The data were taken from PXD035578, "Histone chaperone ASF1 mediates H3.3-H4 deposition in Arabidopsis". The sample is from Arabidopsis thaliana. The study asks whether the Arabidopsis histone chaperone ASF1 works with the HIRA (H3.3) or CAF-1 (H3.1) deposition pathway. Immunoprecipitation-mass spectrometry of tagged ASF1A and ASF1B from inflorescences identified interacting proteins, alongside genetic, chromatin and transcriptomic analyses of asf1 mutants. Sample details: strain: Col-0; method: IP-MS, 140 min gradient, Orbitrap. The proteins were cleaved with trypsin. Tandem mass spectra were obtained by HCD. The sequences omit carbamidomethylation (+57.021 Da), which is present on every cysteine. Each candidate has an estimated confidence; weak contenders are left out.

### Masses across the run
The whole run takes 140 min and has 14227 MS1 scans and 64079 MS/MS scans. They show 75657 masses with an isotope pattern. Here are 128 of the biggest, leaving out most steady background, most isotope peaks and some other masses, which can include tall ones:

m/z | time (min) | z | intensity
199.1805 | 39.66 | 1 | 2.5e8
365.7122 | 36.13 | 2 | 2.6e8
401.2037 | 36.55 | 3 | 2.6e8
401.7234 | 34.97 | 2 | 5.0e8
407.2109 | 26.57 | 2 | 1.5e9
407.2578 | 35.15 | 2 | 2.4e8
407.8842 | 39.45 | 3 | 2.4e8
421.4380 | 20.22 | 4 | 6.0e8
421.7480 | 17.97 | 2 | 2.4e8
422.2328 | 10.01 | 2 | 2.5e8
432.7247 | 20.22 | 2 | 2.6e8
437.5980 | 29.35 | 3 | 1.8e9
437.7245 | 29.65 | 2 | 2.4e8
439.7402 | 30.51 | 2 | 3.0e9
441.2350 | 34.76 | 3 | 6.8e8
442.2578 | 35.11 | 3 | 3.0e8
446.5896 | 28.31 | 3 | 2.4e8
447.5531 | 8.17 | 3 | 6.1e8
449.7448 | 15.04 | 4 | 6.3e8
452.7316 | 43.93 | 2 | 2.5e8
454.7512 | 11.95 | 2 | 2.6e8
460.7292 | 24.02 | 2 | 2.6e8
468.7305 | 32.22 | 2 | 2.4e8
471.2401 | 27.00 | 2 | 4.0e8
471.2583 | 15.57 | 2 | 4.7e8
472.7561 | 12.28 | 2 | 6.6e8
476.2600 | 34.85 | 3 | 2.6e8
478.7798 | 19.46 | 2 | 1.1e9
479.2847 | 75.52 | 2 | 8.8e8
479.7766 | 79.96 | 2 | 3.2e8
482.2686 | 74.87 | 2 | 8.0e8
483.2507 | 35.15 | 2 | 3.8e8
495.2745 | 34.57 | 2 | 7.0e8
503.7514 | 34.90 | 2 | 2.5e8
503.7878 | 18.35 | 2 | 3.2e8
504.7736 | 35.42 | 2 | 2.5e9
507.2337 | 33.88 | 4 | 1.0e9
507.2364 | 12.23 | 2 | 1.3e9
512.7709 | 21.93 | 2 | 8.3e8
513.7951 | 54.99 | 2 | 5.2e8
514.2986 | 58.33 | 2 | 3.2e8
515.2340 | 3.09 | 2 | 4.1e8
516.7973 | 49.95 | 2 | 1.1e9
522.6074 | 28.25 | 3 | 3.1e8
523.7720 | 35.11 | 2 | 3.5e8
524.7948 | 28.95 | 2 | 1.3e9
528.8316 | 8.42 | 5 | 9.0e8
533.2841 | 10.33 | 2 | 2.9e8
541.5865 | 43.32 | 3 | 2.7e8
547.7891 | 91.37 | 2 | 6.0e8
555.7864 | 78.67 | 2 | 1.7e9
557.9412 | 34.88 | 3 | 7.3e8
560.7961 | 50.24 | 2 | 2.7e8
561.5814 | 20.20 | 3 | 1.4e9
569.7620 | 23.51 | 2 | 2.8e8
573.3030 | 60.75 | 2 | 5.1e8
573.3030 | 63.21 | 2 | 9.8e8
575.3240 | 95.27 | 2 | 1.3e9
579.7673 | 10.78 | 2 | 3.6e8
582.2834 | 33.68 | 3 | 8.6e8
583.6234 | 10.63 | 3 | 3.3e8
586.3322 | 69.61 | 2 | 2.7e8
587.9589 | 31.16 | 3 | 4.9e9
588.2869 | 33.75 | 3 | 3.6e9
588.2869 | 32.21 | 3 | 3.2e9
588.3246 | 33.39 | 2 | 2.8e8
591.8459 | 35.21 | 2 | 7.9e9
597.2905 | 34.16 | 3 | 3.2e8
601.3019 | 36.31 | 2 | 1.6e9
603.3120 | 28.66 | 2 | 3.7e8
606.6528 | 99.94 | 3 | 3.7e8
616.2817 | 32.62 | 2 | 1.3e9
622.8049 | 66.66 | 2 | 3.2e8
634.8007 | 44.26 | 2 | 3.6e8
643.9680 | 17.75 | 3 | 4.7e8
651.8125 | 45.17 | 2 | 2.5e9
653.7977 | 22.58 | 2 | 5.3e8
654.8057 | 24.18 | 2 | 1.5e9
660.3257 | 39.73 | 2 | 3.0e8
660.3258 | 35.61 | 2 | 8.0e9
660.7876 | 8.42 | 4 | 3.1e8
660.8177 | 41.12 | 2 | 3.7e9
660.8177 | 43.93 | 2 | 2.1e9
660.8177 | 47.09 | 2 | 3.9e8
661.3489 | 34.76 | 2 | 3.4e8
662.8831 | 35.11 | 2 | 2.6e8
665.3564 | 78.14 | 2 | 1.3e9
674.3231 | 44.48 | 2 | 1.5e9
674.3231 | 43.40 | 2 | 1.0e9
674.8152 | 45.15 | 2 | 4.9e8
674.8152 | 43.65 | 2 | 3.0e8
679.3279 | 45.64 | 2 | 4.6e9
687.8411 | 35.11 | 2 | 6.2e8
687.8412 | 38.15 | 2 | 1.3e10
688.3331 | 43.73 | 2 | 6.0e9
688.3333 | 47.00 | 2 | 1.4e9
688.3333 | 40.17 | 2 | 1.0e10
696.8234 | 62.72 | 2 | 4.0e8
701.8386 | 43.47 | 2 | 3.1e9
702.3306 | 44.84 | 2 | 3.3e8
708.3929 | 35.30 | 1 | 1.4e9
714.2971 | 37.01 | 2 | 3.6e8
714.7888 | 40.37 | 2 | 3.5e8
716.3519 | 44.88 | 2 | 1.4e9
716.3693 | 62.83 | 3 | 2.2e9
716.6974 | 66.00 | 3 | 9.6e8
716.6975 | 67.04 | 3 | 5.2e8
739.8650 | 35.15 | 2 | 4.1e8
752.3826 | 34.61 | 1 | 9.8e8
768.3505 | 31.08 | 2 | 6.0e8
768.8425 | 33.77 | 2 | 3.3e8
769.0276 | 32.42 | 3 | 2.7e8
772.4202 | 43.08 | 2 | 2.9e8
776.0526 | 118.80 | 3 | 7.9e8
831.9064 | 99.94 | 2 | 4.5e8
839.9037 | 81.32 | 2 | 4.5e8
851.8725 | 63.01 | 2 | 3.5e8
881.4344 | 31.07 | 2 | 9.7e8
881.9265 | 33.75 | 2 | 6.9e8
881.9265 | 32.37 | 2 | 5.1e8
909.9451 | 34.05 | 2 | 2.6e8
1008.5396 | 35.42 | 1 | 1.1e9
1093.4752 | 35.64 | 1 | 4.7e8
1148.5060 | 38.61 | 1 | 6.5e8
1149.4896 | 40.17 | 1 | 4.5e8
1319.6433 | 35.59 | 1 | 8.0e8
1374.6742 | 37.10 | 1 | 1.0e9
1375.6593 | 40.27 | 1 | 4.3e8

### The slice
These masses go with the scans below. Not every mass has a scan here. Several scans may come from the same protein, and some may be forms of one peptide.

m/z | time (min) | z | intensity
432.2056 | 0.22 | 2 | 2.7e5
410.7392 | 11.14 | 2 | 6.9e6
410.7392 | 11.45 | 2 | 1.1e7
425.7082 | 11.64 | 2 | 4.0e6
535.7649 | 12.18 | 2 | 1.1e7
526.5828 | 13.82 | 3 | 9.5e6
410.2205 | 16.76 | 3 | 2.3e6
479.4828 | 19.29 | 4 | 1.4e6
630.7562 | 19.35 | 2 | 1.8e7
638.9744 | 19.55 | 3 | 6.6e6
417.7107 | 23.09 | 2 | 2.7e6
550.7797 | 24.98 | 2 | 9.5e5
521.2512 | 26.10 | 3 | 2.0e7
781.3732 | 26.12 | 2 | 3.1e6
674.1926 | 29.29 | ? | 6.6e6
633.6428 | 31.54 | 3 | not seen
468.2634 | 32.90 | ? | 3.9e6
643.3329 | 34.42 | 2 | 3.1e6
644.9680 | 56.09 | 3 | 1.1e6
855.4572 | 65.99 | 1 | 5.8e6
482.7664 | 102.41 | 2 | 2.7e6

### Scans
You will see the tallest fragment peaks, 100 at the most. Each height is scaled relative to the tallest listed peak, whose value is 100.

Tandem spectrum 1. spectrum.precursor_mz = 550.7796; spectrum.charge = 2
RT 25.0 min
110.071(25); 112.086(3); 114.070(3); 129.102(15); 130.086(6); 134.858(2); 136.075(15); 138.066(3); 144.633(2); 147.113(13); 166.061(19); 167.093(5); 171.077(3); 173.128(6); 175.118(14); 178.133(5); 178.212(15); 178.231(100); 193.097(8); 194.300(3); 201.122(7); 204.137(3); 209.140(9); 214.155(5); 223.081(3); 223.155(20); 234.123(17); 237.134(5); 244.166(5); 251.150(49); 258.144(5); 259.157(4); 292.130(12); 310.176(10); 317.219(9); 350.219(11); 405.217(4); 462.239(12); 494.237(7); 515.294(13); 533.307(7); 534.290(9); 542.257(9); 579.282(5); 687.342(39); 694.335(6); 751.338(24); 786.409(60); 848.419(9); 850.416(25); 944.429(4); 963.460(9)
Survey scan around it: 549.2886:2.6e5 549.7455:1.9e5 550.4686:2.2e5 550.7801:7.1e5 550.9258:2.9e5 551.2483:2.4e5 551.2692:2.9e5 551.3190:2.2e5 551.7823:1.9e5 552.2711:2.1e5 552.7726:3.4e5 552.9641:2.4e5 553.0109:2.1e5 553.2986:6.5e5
Leading candidate: LHVGDM[+15.9949]ISGR - 85% or something else - 15%
From: rRNA biogenesis protein RRP5 (RRP5, F4J8K6)
Matched peaks:
y1: 175.118
y7: 751.338
y8: 850.416
y9^2: 494.237
b2: 251.150
b3: 350.219
y5-CH4SO: 515.294
y7-CH4SO: 687.342
y8-CH4SO: 786.409
y9-CH4SO^2: 462.239
a2: 223.155
int. ISG: 258.144
imm H: 110.071
imm R-NH3: 112.086

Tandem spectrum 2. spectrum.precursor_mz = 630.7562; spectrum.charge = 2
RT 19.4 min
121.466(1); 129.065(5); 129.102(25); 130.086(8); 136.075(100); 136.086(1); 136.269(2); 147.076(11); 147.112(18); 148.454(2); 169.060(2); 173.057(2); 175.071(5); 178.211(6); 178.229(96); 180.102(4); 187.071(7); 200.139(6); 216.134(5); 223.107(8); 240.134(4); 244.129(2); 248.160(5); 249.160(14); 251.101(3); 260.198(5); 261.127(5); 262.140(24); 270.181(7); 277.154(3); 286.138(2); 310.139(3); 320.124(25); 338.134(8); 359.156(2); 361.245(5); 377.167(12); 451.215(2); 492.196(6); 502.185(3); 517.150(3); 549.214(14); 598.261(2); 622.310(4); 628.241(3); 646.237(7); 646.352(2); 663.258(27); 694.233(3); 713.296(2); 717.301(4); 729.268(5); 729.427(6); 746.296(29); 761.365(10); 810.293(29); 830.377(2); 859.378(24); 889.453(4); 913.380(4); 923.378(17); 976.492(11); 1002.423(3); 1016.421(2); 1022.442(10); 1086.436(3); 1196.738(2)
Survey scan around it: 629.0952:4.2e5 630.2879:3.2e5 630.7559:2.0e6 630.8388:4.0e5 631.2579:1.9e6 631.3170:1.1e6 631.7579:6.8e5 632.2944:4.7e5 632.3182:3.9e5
Leading candidate: SSYLM[+15.9949]NGDDDK - 99%
From: rRNA biogenesis protein RRP5 (RRP5, F4J8K6)
Matched peaks:
y1: 147.112
y2: 262.140
y3: 377.167
y4: 492.196
y5: 549.214
y6: 663.258
y7: 810.293
y8: 923.378
y9: 1086.436
b2: 175.071
b3: 338.134
b4: 451.215
b5: 598.261
y1-H2O: 129.102
y1-NH3: 130.086
y2-H2O: 244.129
y3-H2O: 359.156
y6-NH3: 646.237
y7-CH4SO: 746.296
y8-CH4SO: 859.378
y9-CH4SO: 1022.442
b3-H2O: 320.124
a2: 147.076
a3: 310.139
int. GD: 173.057
int. SY-CO: 223.107
int. YL-CO: 249.160
int. SY: 251.101
int. LM[+15.9949]: 261.127
int. YL: 277.154
imm Y: 136.075

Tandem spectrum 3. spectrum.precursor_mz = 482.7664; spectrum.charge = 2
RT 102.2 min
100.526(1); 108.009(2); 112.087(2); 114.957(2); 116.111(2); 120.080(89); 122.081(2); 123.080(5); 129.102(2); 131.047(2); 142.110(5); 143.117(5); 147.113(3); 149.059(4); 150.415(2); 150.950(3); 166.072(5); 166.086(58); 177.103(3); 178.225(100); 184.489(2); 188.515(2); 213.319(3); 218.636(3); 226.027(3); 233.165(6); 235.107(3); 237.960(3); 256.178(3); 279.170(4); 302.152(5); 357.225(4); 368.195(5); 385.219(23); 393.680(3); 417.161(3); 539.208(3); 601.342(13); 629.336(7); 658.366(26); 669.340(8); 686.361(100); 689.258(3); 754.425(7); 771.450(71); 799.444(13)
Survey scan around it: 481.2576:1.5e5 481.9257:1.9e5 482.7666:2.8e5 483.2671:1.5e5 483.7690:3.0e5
Leading candidate: RVEPFGLF - 95%
From: rRNA biogenesis protein RRP5 (RRP5, F4J8K6)
Matched peaks:
y1: 166.086
y2: 279.170
b2: 256.178
b3: 385.219
b5: 629.336
b6: 686.361
b7: 799.444
b3-NH3: 368.195
b6-NH3: 669.340
a3: 357.225
a5: 601.342
a6: 658.366
a7: 771.450
imm R-NH3: 112.087
imm F: 120.080

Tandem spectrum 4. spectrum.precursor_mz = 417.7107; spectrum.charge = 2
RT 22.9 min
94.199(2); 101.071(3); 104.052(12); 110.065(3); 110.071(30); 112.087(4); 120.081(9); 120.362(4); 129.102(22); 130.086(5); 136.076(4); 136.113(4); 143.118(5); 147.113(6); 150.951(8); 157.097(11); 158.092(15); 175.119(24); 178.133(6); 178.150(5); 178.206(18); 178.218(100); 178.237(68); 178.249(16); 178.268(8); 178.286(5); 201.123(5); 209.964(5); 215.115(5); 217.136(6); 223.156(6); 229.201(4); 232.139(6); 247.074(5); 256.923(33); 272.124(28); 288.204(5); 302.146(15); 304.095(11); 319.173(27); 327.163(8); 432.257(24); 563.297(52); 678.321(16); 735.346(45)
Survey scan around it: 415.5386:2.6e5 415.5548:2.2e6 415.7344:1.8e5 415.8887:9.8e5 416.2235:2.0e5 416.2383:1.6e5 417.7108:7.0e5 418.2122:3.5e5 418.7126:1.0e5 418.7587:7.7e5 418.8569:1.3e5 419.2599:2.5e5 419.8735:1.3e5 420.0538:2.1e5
Leading candidate: VGDMISGR - 99%
From: rRNA biogenesis protein RRP5 (RRP5, F4J8K6)
Matched peaks:
y1: 175.119
y2: 232.139
y3: 319.173
y4: 432.257
y5: 563.297
y6: 678.321
y7: 735.346
b2: 157.097
b3: 272.124
y1-NH3: 158.092
y2-NH3: 215.115
y3-NH3: 302.146
a2: 129.102
int. IS: 201.123
int. DM: 247.074
int. GDM: 304.095
imm M: 104.052
imm R-NH3: 112.087

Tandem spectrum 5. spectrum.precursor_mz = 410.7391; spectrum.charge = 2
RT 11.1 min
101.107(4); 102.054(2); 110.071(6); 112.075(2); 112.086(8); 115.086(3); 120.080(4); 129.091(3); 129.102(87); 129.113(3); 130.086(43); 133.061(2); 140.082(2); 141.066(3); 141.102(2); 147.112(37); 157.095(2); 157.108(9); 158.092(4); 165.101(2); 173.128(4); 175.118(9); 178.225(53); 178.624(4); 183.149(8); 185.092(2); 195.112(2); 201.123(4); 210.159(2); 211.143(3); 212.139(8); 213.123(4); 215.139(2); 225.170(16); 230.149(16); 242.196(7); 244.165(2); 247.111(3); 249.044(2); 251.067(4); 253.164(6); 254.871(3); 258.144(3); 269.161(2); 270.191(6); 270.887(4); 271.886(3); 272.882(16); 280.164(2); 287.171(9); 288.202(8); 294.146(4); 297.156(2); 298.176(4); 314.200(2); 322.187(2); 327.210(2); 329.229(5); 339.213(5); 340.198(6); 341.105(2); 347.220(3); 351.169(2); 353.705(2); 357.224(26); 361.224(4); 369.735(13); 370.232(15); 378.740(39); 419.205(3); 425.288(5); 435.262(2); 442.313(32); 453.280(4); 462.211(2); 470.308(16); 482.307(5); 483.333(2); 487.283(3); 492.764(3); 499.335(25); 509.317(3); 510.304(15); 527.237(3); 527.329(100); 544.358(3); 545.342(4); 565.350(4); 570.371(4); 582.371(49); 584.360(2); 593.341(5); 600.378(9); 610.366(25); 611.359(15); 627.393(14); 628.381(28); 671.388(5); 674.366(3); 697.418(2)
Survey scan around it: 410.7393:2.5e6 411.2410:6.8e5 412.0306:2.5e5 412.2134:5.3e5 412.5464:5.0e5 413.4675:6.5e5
Leading candidate: RISLGM[+15.9949]K - 99%
From: rRNA biogenesis protein RRP5 (RRP5, F4J8K6)
Matched peaks:
y1: 147.112
y2: 294.146
y3: 351.169
b2: 270.191
b3: 357.224
b4: 470.308
b5: 527.329
b6: 674.366
y1-H2O: 129.102
y1-NH3: 130.086
y2-CH4SO: 230.149
y3-CH4SO: 287.171
y5-CH4SO: 487.283
b2-NH3: 253.164
b3-H2O: 339.213
b3-NH3: 340.198
b4-NH3: 453.280
b5-H2O: 509.317
b5-NH3: 510.304
b6-CH4SO: 610.366
a1: 129.113
a2: 242.196
a3: 329.229
a4: 442.313
a5: 499.335
prec-CH4SO^2: 378.740
int. SLG: 258.144
imm K: 101.107
imm R-NH3: 112.086

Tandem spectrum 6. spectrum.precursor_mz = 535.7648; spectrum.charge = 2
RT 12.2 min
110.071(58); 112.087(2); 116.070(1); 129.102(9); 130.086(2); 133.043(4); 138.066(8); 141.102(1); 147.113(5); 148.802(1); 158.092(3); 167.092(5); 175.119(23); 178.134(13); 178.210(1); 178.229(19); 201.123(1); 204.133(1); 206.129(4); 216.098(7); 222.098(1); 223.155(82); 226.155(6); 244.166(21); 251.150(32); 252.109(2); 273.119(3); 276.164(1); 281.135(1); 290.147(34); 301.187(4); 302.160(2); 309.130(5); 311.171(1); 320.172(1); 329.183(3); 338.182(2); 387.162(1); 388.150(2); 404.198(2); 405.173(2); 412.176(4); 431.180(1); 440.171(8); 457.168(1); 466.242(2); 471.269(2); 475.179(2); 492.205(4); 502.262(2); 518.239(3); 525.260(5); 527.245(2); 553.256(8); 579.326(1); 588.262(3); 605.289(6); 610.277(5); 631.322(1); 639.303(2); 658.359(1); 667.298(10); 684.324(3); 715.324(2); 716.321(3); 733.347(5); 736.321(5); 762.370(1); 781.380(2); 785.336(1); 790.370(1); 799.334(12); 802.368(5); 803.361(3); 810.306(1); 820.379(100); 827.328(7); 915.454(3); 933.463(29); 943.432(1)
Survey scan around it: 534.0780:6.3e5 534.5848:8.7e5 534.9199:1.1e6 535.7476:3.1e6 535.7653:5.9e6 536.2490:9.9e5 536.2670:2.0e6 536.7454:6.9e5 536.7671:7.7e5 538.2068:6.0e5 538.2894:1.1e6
Leading candidate: HISQLSDDR - 99%
From: rRNA biogenesis protein RRP5 (RRP5, F4J8K6)
Matched peaks:
y1: 175.119
y2: 290.147
y3: 405.173
y4: 492.205
y5: 605.289
y6: 733.347
y7: 820.379
y8: 933.463
b2: 251.150
b3: 338.182
b4: 466.242
b5: 579.326
b7: 781.380
y1-NH3: 158.092
y2-NH3: 273.119
y3-H2O: 387.162
y3-NH3: 388.150
y4-NH3: 475.179
y5-NH3: 588.262
y6-NH3: 716.321
y7-H2O: 802.368
y8-H2O: 915.454
b3-H2O: 320.172
a2: 223.155
int. IS: 201.123
int. SQ: 216.098
int. ISQ-H2O: 311.171
int. ISQ: 329.183
int. LSDD: 431.180
imm H: 110.071
imm R-NH3: 112.087

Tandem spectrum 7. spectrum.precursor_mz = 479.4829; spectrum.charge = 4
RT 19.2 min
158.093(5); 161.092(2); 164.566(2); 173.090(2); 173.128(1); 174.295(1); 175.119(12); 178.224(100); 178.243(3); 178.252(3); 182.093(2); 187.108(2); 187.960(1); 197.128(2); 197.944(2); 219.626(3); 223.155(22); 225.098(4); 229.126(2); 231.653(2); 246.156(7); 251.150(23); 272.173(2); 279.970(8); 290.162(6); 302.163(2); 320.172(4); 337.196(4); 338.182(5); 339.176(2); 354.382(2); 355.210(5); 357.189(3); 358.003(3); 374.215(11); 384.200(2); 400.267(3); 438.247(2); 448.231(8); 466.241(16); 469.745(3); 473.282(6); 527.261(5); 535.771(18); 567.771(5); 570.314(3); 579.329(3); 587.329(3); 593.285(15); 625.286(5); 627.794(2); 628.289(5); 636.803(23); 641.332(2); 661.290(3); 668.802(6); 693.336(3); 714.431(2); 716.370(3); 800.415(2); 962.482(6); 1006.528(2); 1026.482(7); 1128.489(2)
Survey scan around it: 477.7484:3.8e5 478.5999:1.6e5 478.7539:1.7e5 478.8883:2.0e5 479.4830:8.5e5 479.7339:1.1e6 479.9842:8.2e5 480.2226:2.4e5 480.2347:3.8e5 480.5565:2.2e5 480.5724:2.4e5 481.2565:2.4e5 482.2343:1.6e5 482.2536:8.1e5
Compared with scan 6, this peptide measures about 844.39 Da heavier. Recurring here: that scan's b2, b3, b4, b5 and y1.
Leading candidate: HISQLSDDRM[+15.9949]ENVQAR - 99%
From: rRNA biogenesis protein RRP5 (RRP5, F4J8K6)
Matched peaks:
y1: 175.119
y2: 246.156
y3: 374.215
y4: 473.282
y5: 587.329
y6: 716.370
y9^2: 567.771
y10^2: 625.286
y11^2: 668.802
y15^3: 593.285
b2: 251.150
b3: 338.182
b4: 466.241
b5: 579.329
b5^2: 290.162
y1-NH3: 158.093
y2-NH3: 229.126
y3-NH3: 357.189
y9-CH4SO^2: 535.771
y11-CH4SO^2: 636.803
b3-H2O: 320.172
b4-H2O: 448.231
a2: 223.155
a4: 438.247

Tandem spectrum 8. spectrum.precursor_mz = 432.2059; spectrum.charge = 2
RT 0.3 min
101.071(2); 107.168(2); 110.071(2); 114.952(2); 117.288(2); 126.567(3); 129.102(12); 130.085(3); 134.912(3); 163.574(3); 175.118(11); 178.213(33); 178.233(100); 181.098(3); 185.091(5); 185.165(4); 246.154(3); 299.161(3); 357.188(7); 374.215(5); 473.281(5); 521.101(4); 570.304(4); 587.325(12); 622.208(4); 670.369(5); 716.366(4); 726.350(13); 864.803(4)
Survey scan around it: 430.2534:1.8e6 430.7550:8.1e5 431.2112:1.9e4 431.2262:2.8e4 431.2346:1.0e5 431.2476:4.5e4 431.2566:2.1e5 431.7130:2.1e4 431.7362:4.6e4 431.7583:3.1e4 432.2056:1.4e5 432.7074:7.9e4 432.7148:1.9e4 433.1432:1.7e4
Relative to scan 7, this peptide measures about 1051.51 Da lighter. Shared peaks include scan 7's y1, y2, y3, y4, y5 and y6.
Leading candidate: M[+15.9949]ENVQAR - 99%
From: rRNA biogenesis protein RRP5 (RRP5, F4J8K6)
Matched peaks:
y1: 175.118
y2: 246.154
y3: 374.215
y4: 473.281
y5: 587.325
y6: 716.366
y3-NH3: 357.188
y5-NH3: 570.304
imm Q: 101.071

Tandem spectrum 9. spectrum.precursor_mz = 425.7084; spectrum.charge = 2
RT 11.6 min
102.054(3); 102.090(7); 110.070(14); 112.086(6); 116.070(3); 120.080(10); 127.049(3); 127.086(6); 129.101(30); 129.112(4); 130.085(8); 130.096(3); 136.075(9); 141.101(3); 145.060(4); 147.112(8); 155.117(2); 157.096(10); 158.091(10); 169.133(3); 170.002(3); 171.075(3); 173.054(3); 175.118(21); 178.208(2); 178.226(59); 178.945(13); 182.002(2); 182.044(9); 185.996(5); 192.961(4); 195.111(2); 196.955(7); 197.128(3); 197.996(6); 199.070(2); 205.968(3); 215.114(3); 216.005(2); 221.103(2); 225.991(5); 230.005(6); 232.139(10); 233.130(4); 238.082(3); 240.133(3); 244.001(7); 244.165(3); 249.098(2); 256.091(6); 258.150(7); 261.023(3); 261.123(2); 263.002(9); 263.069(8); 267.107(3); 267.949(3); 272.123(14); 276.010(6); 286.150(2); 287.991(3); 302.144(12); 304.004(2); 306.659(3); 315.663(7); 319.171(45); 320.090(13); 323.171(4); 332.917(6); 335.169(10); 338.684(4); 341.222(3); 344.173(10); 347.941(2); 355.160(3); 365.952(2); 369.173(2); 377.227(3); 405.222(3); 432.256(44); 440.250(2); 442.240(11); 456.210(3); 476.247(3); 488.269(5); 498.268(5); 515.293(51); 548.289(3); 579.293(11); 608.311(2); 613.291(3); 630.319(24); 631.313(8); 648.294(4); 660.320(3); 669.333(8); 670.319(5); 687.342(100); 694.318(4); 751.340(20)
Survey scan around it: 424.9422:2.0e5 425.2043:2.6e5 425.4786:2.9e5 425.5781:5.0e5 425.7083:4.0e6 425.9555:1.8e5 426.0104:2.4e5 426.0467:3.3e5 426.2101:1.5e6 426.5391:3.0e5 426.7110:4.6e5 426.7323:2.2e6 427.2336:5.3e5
Relative to scan 4, this peptide measures about 16.00 Da heavier. Shared peaks include scan 4's b2, b3, y1, y2, y3 and y4. Moved by the same mass: scan 4's y5 to 579.293, y6 to 694.318, y7 to 751.340.
Leading candidate: VGDM[+15.9949]ISGR - 99%
From: rRNA biogenesis protein RRP5 (RRP5, F4J8K6)
Matched peaks:
y1: 175.118
y2: 232.139
y3: 319.171
y4: 432.256
y5: 579.293
y6: 694.318
y7: 751.340
b2: 157.096
b3: 272.123
y1-NH3: 158.091
y2-NH3: 215.114
y3-NH3: 302.144
y5-CH4SO: 515.293
y6-CH4SO: 630.319
y7-CH4SO: 687.342
b4-CH4SO: 355.160
a2: 129.101
int. GDM[+15.9949]: 320.090
imm R-NH3: 112.086
imm R: 129.112

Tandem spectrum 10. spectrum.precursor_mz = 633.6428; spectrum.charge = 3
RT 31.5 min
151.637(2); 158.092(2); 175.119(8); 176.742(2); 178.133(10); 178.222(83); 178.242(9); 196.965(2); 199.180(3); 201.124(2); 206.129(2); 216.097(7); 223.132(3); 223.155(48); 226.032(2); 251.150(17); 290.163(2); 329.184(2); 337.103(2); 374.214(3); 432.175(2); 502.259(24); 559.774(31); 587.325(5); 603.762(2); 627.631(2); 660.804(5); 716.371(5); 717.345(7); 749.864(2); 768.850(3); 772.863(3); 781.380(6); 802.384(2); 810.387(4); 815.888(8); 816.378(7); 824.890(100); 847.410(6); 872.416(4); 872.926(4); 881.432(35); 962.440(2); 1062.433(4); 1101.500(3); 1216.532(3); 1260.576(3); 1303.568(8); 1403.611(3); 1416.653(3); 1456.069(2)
Against scan 7, this peptide measures about 16.00 Da lighter. The peaks in common include that scan's b2, b5^2, y1, y3, y5 and y6. Shifted by that mass, divided by the ion's charge: scan 7's y9^2 to 559.774, y11^2 to 660.804.
Leading candidate: HISQLSDDRMENVQAR - 99%
From: rRNA biogenesis protein RRP5 (RRP5, F4J8K6)
Matched peaks:
y1: 175.119
y3: 374.214
y5: 587.325
y6: 716.371
y7: 847.410
y8^2: 502.259
y9^2: 559.774
y11^2: 660.804
y12^2: 717.345
y14^2: 824.890
y15^2: 881.432
b2: 251.150
b5^2: 290.163
b7: 781.380
y1-NH3: 158.092
y9-NH3: 1101.500
y10-NH3: 1216.532
y11-NH3: 1303.568
y12-NH3: 1416.653
y13-NH3^2: 772.863
y14-H2O^2: 815.888
y14-NH3^2: 816.378
y15-H2O^2: 872.416
y15-NH3^2: 872.926
a2: 223.155
prec-H2O^3: 627.631
int. IS: 201.124
int. SQ: 216.097
int. ISQ: 329.184

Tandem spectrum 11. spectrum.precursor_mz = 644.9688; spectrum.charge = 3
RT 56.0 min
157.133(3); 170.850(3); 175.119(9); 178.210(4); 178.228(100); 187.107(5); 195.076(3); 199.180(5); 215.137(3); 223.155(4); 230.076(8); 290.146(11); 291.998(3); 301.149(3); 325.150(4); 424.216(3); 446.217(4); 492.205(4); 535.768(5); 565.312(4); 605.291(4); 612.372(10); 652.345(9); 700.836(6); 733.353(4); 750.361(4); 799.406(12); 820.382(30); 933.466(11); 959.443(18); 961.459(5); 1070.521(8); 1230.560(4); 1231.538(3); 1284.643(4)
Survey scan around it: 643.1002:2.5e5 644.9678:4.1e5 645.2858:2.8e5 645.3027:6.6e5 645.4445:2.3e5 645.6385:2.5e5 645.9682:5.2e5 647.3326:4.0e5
Relative to scan 6, this peptide measures about 862.37 Da heavier. Recurring here: that scan's y1, y2, y4, y5, y6, y7 and y8.
Leading candidate: QTGM[+15.9949]VGLCHISQLSDDR - 99%
From: rRNA biogenesis protein RRP5 (RRP5, F4J8K6)
Matched peaks:
y1: 175.119
y2: 290.146
y4: 492.205
y5: 605.291
y6: 733.353
y7: 820.382
y8: 933.466
y9: 1070.521
y9^2: 535.768
y10: 1230.560
y12^2: 700.836
y13^2: 750.361

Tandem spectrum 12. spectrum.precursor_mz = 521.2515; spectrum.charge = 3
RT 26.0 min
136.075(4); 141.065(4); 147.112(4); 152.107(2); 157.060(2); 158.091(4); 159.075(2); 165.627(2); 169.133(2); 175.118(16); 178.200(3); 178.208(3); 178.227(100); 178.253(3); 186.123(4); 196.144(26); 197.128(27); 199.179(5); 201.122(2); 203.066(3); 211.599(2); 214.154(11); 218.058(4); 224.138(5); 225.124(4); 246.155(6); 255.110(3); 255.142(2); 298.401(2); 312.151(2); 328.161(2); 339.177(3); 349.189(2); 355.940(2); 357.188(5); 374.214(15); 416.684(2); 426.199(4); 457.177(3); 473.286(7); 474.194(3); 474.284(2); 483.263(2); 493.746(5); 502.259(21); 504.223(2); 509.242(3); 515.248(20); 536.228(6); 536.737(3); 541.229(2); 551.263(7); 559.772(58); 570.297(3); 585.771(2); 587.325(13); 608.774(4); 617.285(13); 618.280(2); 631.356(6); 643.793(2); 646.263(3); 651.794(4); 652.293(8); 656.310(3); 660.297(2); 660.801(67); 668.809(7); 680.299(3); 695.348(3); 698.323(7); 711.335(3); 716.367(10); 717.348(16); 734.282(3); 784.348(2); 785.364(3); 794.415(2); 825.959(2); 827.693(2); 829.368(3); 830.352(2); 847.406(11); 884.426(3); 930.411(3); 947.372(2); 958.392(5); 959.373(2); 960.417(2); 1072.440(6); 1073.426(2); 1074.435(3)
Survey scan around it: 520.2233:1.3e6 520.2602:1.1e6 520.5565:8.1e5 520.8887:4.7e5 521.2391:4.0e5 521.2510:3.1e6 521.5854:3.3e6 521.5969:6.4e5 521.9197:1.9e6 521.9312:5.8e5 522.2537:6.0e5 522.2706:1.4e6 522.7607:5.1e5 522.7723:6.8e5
Compared with scan 10, this peptide measures about 337.17 Da lighter. Recurring here: scan 10's y3, y5, y6, y7, y8^2, y9^2, y11^2 and y12^2.
Leading candidate: QLSDDRMENVQAR - 99%
From: rRNA biogenesis protein RRP5 (RRP5, F4J8K6)
Matched peaks:
y1: 175.118
y2: 246.155
y3: 374.214
y4: 473.286
y5: 587.325
y6: 716.367
y7: 847.406
y8^2: 502.259
y9^2: 559.772
y10^2: 617.285
y11^2: 660.801
y12^2: 717.348
y1-NH3: 158.091
y3-NH3: 357.188
y5-NH3: 570.297
y8-NH3^2: 493.746
y9-NH3^2: 551.263
y10-NH3^2: 608.774
y11-H2O^2: 651.794
y11-NH3^2: 652.293
b2-H2O: 224.138
b2-NH3: 225.124
b3-NH3: 312.151
b4-H2O: 426.199
b5-H2O: 541.229
b8-NH3: 958.392
b9-NH3: 1072.440
b9-H2O^2: 536.228
a2: 214.154
prec-H2O^3: 515.248
int. LS: 201.122
int. SD: 203.066
int. SDDR: 474.194

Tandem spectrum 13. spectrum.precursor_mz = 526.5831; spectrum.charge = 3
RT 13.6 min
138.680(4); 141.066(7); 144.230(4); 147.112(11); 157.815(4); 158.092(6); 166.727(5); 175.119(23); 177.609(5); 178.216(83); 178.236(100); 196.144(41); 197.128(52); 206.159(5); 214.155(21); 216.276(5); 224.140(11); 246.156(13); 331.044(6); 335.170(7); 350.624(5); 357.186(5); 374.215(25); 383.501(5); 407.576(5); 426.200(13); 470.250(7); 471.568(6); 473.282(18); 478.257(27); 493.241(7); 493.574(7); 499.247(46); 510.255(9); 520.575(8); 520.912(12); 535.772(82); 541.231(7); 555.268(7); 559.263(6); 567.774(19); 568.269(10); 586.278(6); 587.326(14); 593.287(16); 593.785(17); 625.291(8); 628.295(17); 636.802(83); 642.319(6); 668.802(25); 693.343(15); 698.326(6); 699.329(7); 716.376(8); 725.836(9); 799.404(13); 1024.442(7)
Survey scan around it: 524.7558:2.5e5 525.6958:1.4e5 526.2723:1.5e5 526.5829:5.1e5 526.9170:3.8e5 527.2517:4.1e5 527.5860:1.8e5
Relative to scan 12, the neutral mass is about 15.99 Da heavier. Recurring here: scan 12's y1, y2, y3, y4, y5 and y6. Moved by the same mass, divided by the ion's charge: scan 12's y8^2 to 510.255, y9^2 to 567.774, y10^2 to 625.291, y11^2 to 668.802.
Leading candidate: QLSDDRM[+15.9949]ENVQAR - 99%
From: rRNA biogenesis protein RRP5 (RRP5, F4J8K6)
Matched peaks:
y1: 175.119
y2: 246.156
y3: 374.215
y4: 473.282
y5: 587.326
y6: 716.376
y8^2: 510.255
y9^2: 567.774
y10^2: 625.291
y11^2: 668.802
y1-NH3: 158.092
y3-NH3: 357.186
y6-NH3: 699.329
y7-CH4SO: 799.404
y8-CH4SO^2: 478.257
y9-CH4SO^2: 535.772
y9-NH3^2: 559.263
y10-CH4SO^2: 593.287
y11-CH4SO^2: 636.802
b2-H2O: 224.140
b4-H2O: 426.200
b5-H2O: 541.231
a2: 214.155
prec-H2O^3: 520.575
prec-NH3^3: 520.912
y10-CH4SO^2+i: 593.785

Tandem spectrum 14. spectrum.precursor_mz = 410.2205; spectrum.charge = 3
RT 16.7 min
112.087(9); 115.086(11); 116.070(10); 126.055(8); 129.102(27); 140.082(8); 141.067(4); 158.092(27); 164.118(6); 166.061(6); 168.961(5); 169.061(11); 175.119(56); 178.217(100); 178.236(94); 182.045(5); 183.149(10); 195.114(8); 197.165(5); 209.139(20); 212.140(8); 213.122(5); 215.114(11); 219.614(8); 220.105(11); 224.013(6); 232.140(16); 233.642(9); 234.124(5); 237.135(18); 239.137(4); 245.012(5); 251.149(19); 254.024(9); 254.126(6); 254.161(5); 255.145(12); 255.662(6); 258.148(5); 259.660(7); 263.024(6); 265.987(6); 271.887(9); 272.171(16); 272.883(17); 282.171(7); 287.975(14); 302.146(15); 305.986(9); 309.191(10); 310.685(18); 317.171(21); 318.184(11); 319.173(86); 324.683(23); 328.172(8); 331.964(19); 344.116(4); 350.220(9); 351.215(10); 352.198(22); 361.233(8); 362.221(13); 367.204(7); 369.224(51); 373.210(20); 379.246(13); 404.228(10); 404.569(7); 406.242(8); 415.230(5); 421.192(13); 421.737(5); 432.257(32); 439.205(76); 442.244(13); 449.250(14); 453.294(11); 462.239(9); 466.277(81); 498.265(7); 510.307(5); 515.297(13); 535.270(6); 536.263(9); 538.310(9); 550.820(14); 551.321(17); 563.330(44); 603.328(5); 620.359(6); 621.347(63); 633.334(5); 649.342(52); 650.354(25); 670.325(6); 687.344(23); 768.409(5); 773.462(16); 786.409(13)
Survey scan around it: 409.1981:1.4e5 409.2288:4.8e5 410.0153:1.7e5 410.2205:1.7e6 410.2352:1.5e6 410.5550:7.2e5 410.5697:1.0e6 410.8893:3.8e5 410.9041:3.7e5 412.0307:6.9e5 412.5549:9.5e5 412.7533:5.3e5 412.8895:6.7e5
Relative to scan 9, this peptide measures about 378.24 Da heavier. The peaks in common include that scan's y1, y2, y3 and y4.
Leading candidate: KLHVGDM[+15.9949]ISGR - 99%
From: rRNA biogenesis protein RRP5 (RRP5, F4J8K6)
Matched peaks:
y1: 175.119
y2: 232.140
y3: 319.173
y4: 432.257
b3: 379.246
y1-NH3: 158.092
y2-NH3: 215.114
y3-NH3: 302.146
y4-NH3: 415.230
y5-CH4SO: 515.297
y7-CH4SO: 687.344
y8-CH4SO: 786.409
b3-H2O: 361.233
b3-NH3: 362.221
b5-NH3^2: 259.660
b6-NH3: 633.334
b6-NH3^2: 317.171
int. LHV: 350.220
imm R-NH3: 112.087
Likely also present: QGGGRPLPPPPR [z=3] - y2 272.171, y3 369.224, y4 466.277, y5 563.330, y7 773.462

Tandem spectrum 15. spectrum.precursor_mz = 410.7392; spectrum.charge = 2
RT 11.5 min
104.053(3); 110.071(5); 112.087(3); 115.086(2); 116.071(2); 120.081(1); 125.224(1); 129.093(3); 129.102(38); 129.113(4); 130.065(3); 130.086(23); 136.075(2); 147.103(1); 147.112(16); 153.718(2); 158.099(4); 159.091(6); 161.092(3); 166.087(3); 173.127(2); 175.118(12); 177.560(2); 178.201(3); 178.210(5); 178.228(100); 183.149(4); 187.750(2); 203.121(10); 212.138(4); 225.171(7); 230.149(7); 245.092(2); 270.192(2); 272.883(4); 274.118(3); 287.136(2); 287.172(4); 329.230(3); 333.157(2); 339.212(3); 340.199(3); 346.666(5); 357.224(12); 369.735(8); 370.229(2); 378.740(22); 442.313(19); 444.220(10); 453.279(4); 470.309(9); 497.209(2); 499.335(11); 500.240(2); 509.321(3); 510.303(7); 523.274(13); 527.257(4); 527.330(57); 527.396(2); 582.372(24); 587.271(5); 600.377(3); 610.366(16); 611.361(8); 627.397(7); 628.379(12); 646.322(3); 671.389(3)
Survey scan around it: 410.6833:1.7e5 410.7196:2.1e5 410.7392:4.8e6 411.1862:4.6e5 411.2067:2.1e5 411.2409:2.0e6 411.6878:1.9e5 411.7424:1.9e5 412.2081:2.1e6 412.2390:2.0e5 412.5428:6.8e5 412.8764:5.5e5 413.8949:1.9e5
The same precursor as scan 5 and at about the same time. The peaks in common include scan 5's b2, b3, b4, b5 and y1.
Leading candidate: RISLGM[+15.9949]K - 98%
From: rRNA biogenesis protein RRP5 (RRP5, F4J8K6)
Matched peaks:
y1: 147.112
b2: 270.192
b3: 357.224
b4: 470.309
b5: 527.330
y1-H2O: 129.102
y1-NH3: 130.086
y2-CH4SO: 230.149
y3-CH4SO: 287.172
y3-H2O: 333.157
b3-H2O: 339.212
b3-NH3: 340.199
b4-NH3: 453.279
b5-H2O: 509.321
b5-NH3: 510.303
b6-CH4SO: 610.366
a1: 129.113
a3: 329.230
a4: 442.313
a5: 499.335
prec-CH4SO^2: 378.740
imm M: 104.053
imm R-NH3: 112.087

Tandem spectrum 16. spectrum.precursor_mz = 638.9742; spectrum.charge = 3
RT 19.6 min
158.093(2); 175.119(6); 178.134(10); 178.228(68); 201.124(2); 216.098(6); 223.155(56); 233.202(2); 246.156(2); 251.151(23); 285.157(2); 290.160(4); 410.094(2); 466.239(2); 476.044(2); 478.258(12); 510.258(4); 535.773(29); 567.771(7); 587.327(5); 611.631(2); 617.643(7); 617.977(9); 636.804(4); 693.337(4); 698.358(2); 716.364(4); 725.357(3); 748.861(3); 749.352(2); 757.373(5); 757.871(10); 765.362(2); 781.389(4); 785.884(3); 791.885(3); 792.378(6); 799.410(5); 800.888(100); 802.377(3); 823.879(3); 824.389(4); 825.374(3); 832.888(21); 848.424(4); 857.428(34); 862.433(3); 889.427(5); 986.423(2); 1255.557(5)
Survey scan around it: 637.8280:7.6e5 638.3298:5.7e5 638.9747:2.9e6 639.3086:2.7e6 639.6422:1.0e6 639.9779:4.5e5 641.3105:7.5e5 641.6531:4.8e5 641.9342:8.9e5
Same neutral mass as scan 7, in a different charge state and at about the same time. Recurring here: that scan's b2, b4, y1, y2, y5, y6 and y9^2.
Leading candidate: HISQLSDDRM[+15.9949]ENVQAR - 99%
From: rRNA biogenesis protein RRP5 (RRP5, F4J8K6)
Matched peaks:
y1: 175.119
y2: 246.156
y5: 587.327
y6: 716.364
y8^2: 510.258
y9^2: 567.771
y14^2: 832.888
y15^2: 889.427
b2: 251.151
b4: 466.239
b7: 781.389
y1-NH3: 158.093
y6-H2O: 698.358
y7-CH4SO: 799.410
y8-CH4SO^2: 478.258
y9-CH4SO^2: 535.773
y14-CH4SO^2: 800.888
y14-H2O^2: 823.879
y14-NH3^2: 824.389
y15-CH4SO^2: 857.428
a2: 223.155
prec-CH4SO^3: 617.643
prec-CH4SO^3+i: 617.977

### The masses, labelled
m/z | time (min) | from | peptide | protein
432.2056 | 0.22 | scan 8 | M[+15.9949]ENVQAR | RRP5
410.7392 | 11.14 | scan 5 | RISLGM[+15.9949]K | RRP5
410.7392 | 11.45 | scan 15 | RISLGM[+15.9949]K | RRP5
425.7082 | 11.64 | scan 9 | VGDM[+15.9949]ISGR | RRP5
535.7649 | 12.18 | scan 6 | HISQLSDDR | RRP5
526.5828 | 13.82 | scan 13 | QLSDDRM[+15.9949]ENVQAR | RRP5
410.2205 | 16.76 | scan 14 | KLHVGDM[+15.9949]ISGR | RRP5
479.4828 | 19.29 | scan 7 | HISQLSDDRM[+15.9949]ENVQAR | RRP5
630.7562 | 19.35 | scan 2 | SSYLM[+15.9949]NGDDDK | RRP5
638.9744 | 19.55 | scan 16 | HISQLSDDRM[+15.9949]ENVQAR | RRP5
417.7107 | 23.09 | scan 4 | VGDMISGR | RRP5
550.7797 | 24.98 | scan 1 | LHVGDM[+15.9949]ISGR | RRP5
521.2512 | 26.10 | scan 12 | QLSDDRMENVQAR | RRP5
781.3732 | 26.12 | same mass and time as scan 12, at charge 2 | QLSDDRMENVQAR | RRP5
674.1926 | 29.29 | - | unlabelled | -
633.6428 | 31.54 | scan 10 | HISQLSDDRMENVQAR | RRP5
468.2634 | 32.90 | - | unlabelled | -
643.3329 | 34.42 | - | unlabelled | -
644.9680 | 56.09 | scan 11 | QTGM[+15.9949]VGLCHISQLSDDR | RRP5
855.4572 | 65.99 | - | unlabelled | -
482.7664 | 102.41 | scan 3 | RVEPFGLF | RRP5

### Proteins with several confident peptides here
- Scans 1, 2, 3, 4, 5, 6, 7, 8, 9, 10, 11, 12, 13, 14, 15 and 16: 11 peptides of rRNA biogenesis protein RRP5 (RRP5, F4J8K6). These scans cover residues 1455-1465, 1468-1475, 1480-1503 and 1523-1540 of its 1920 residues.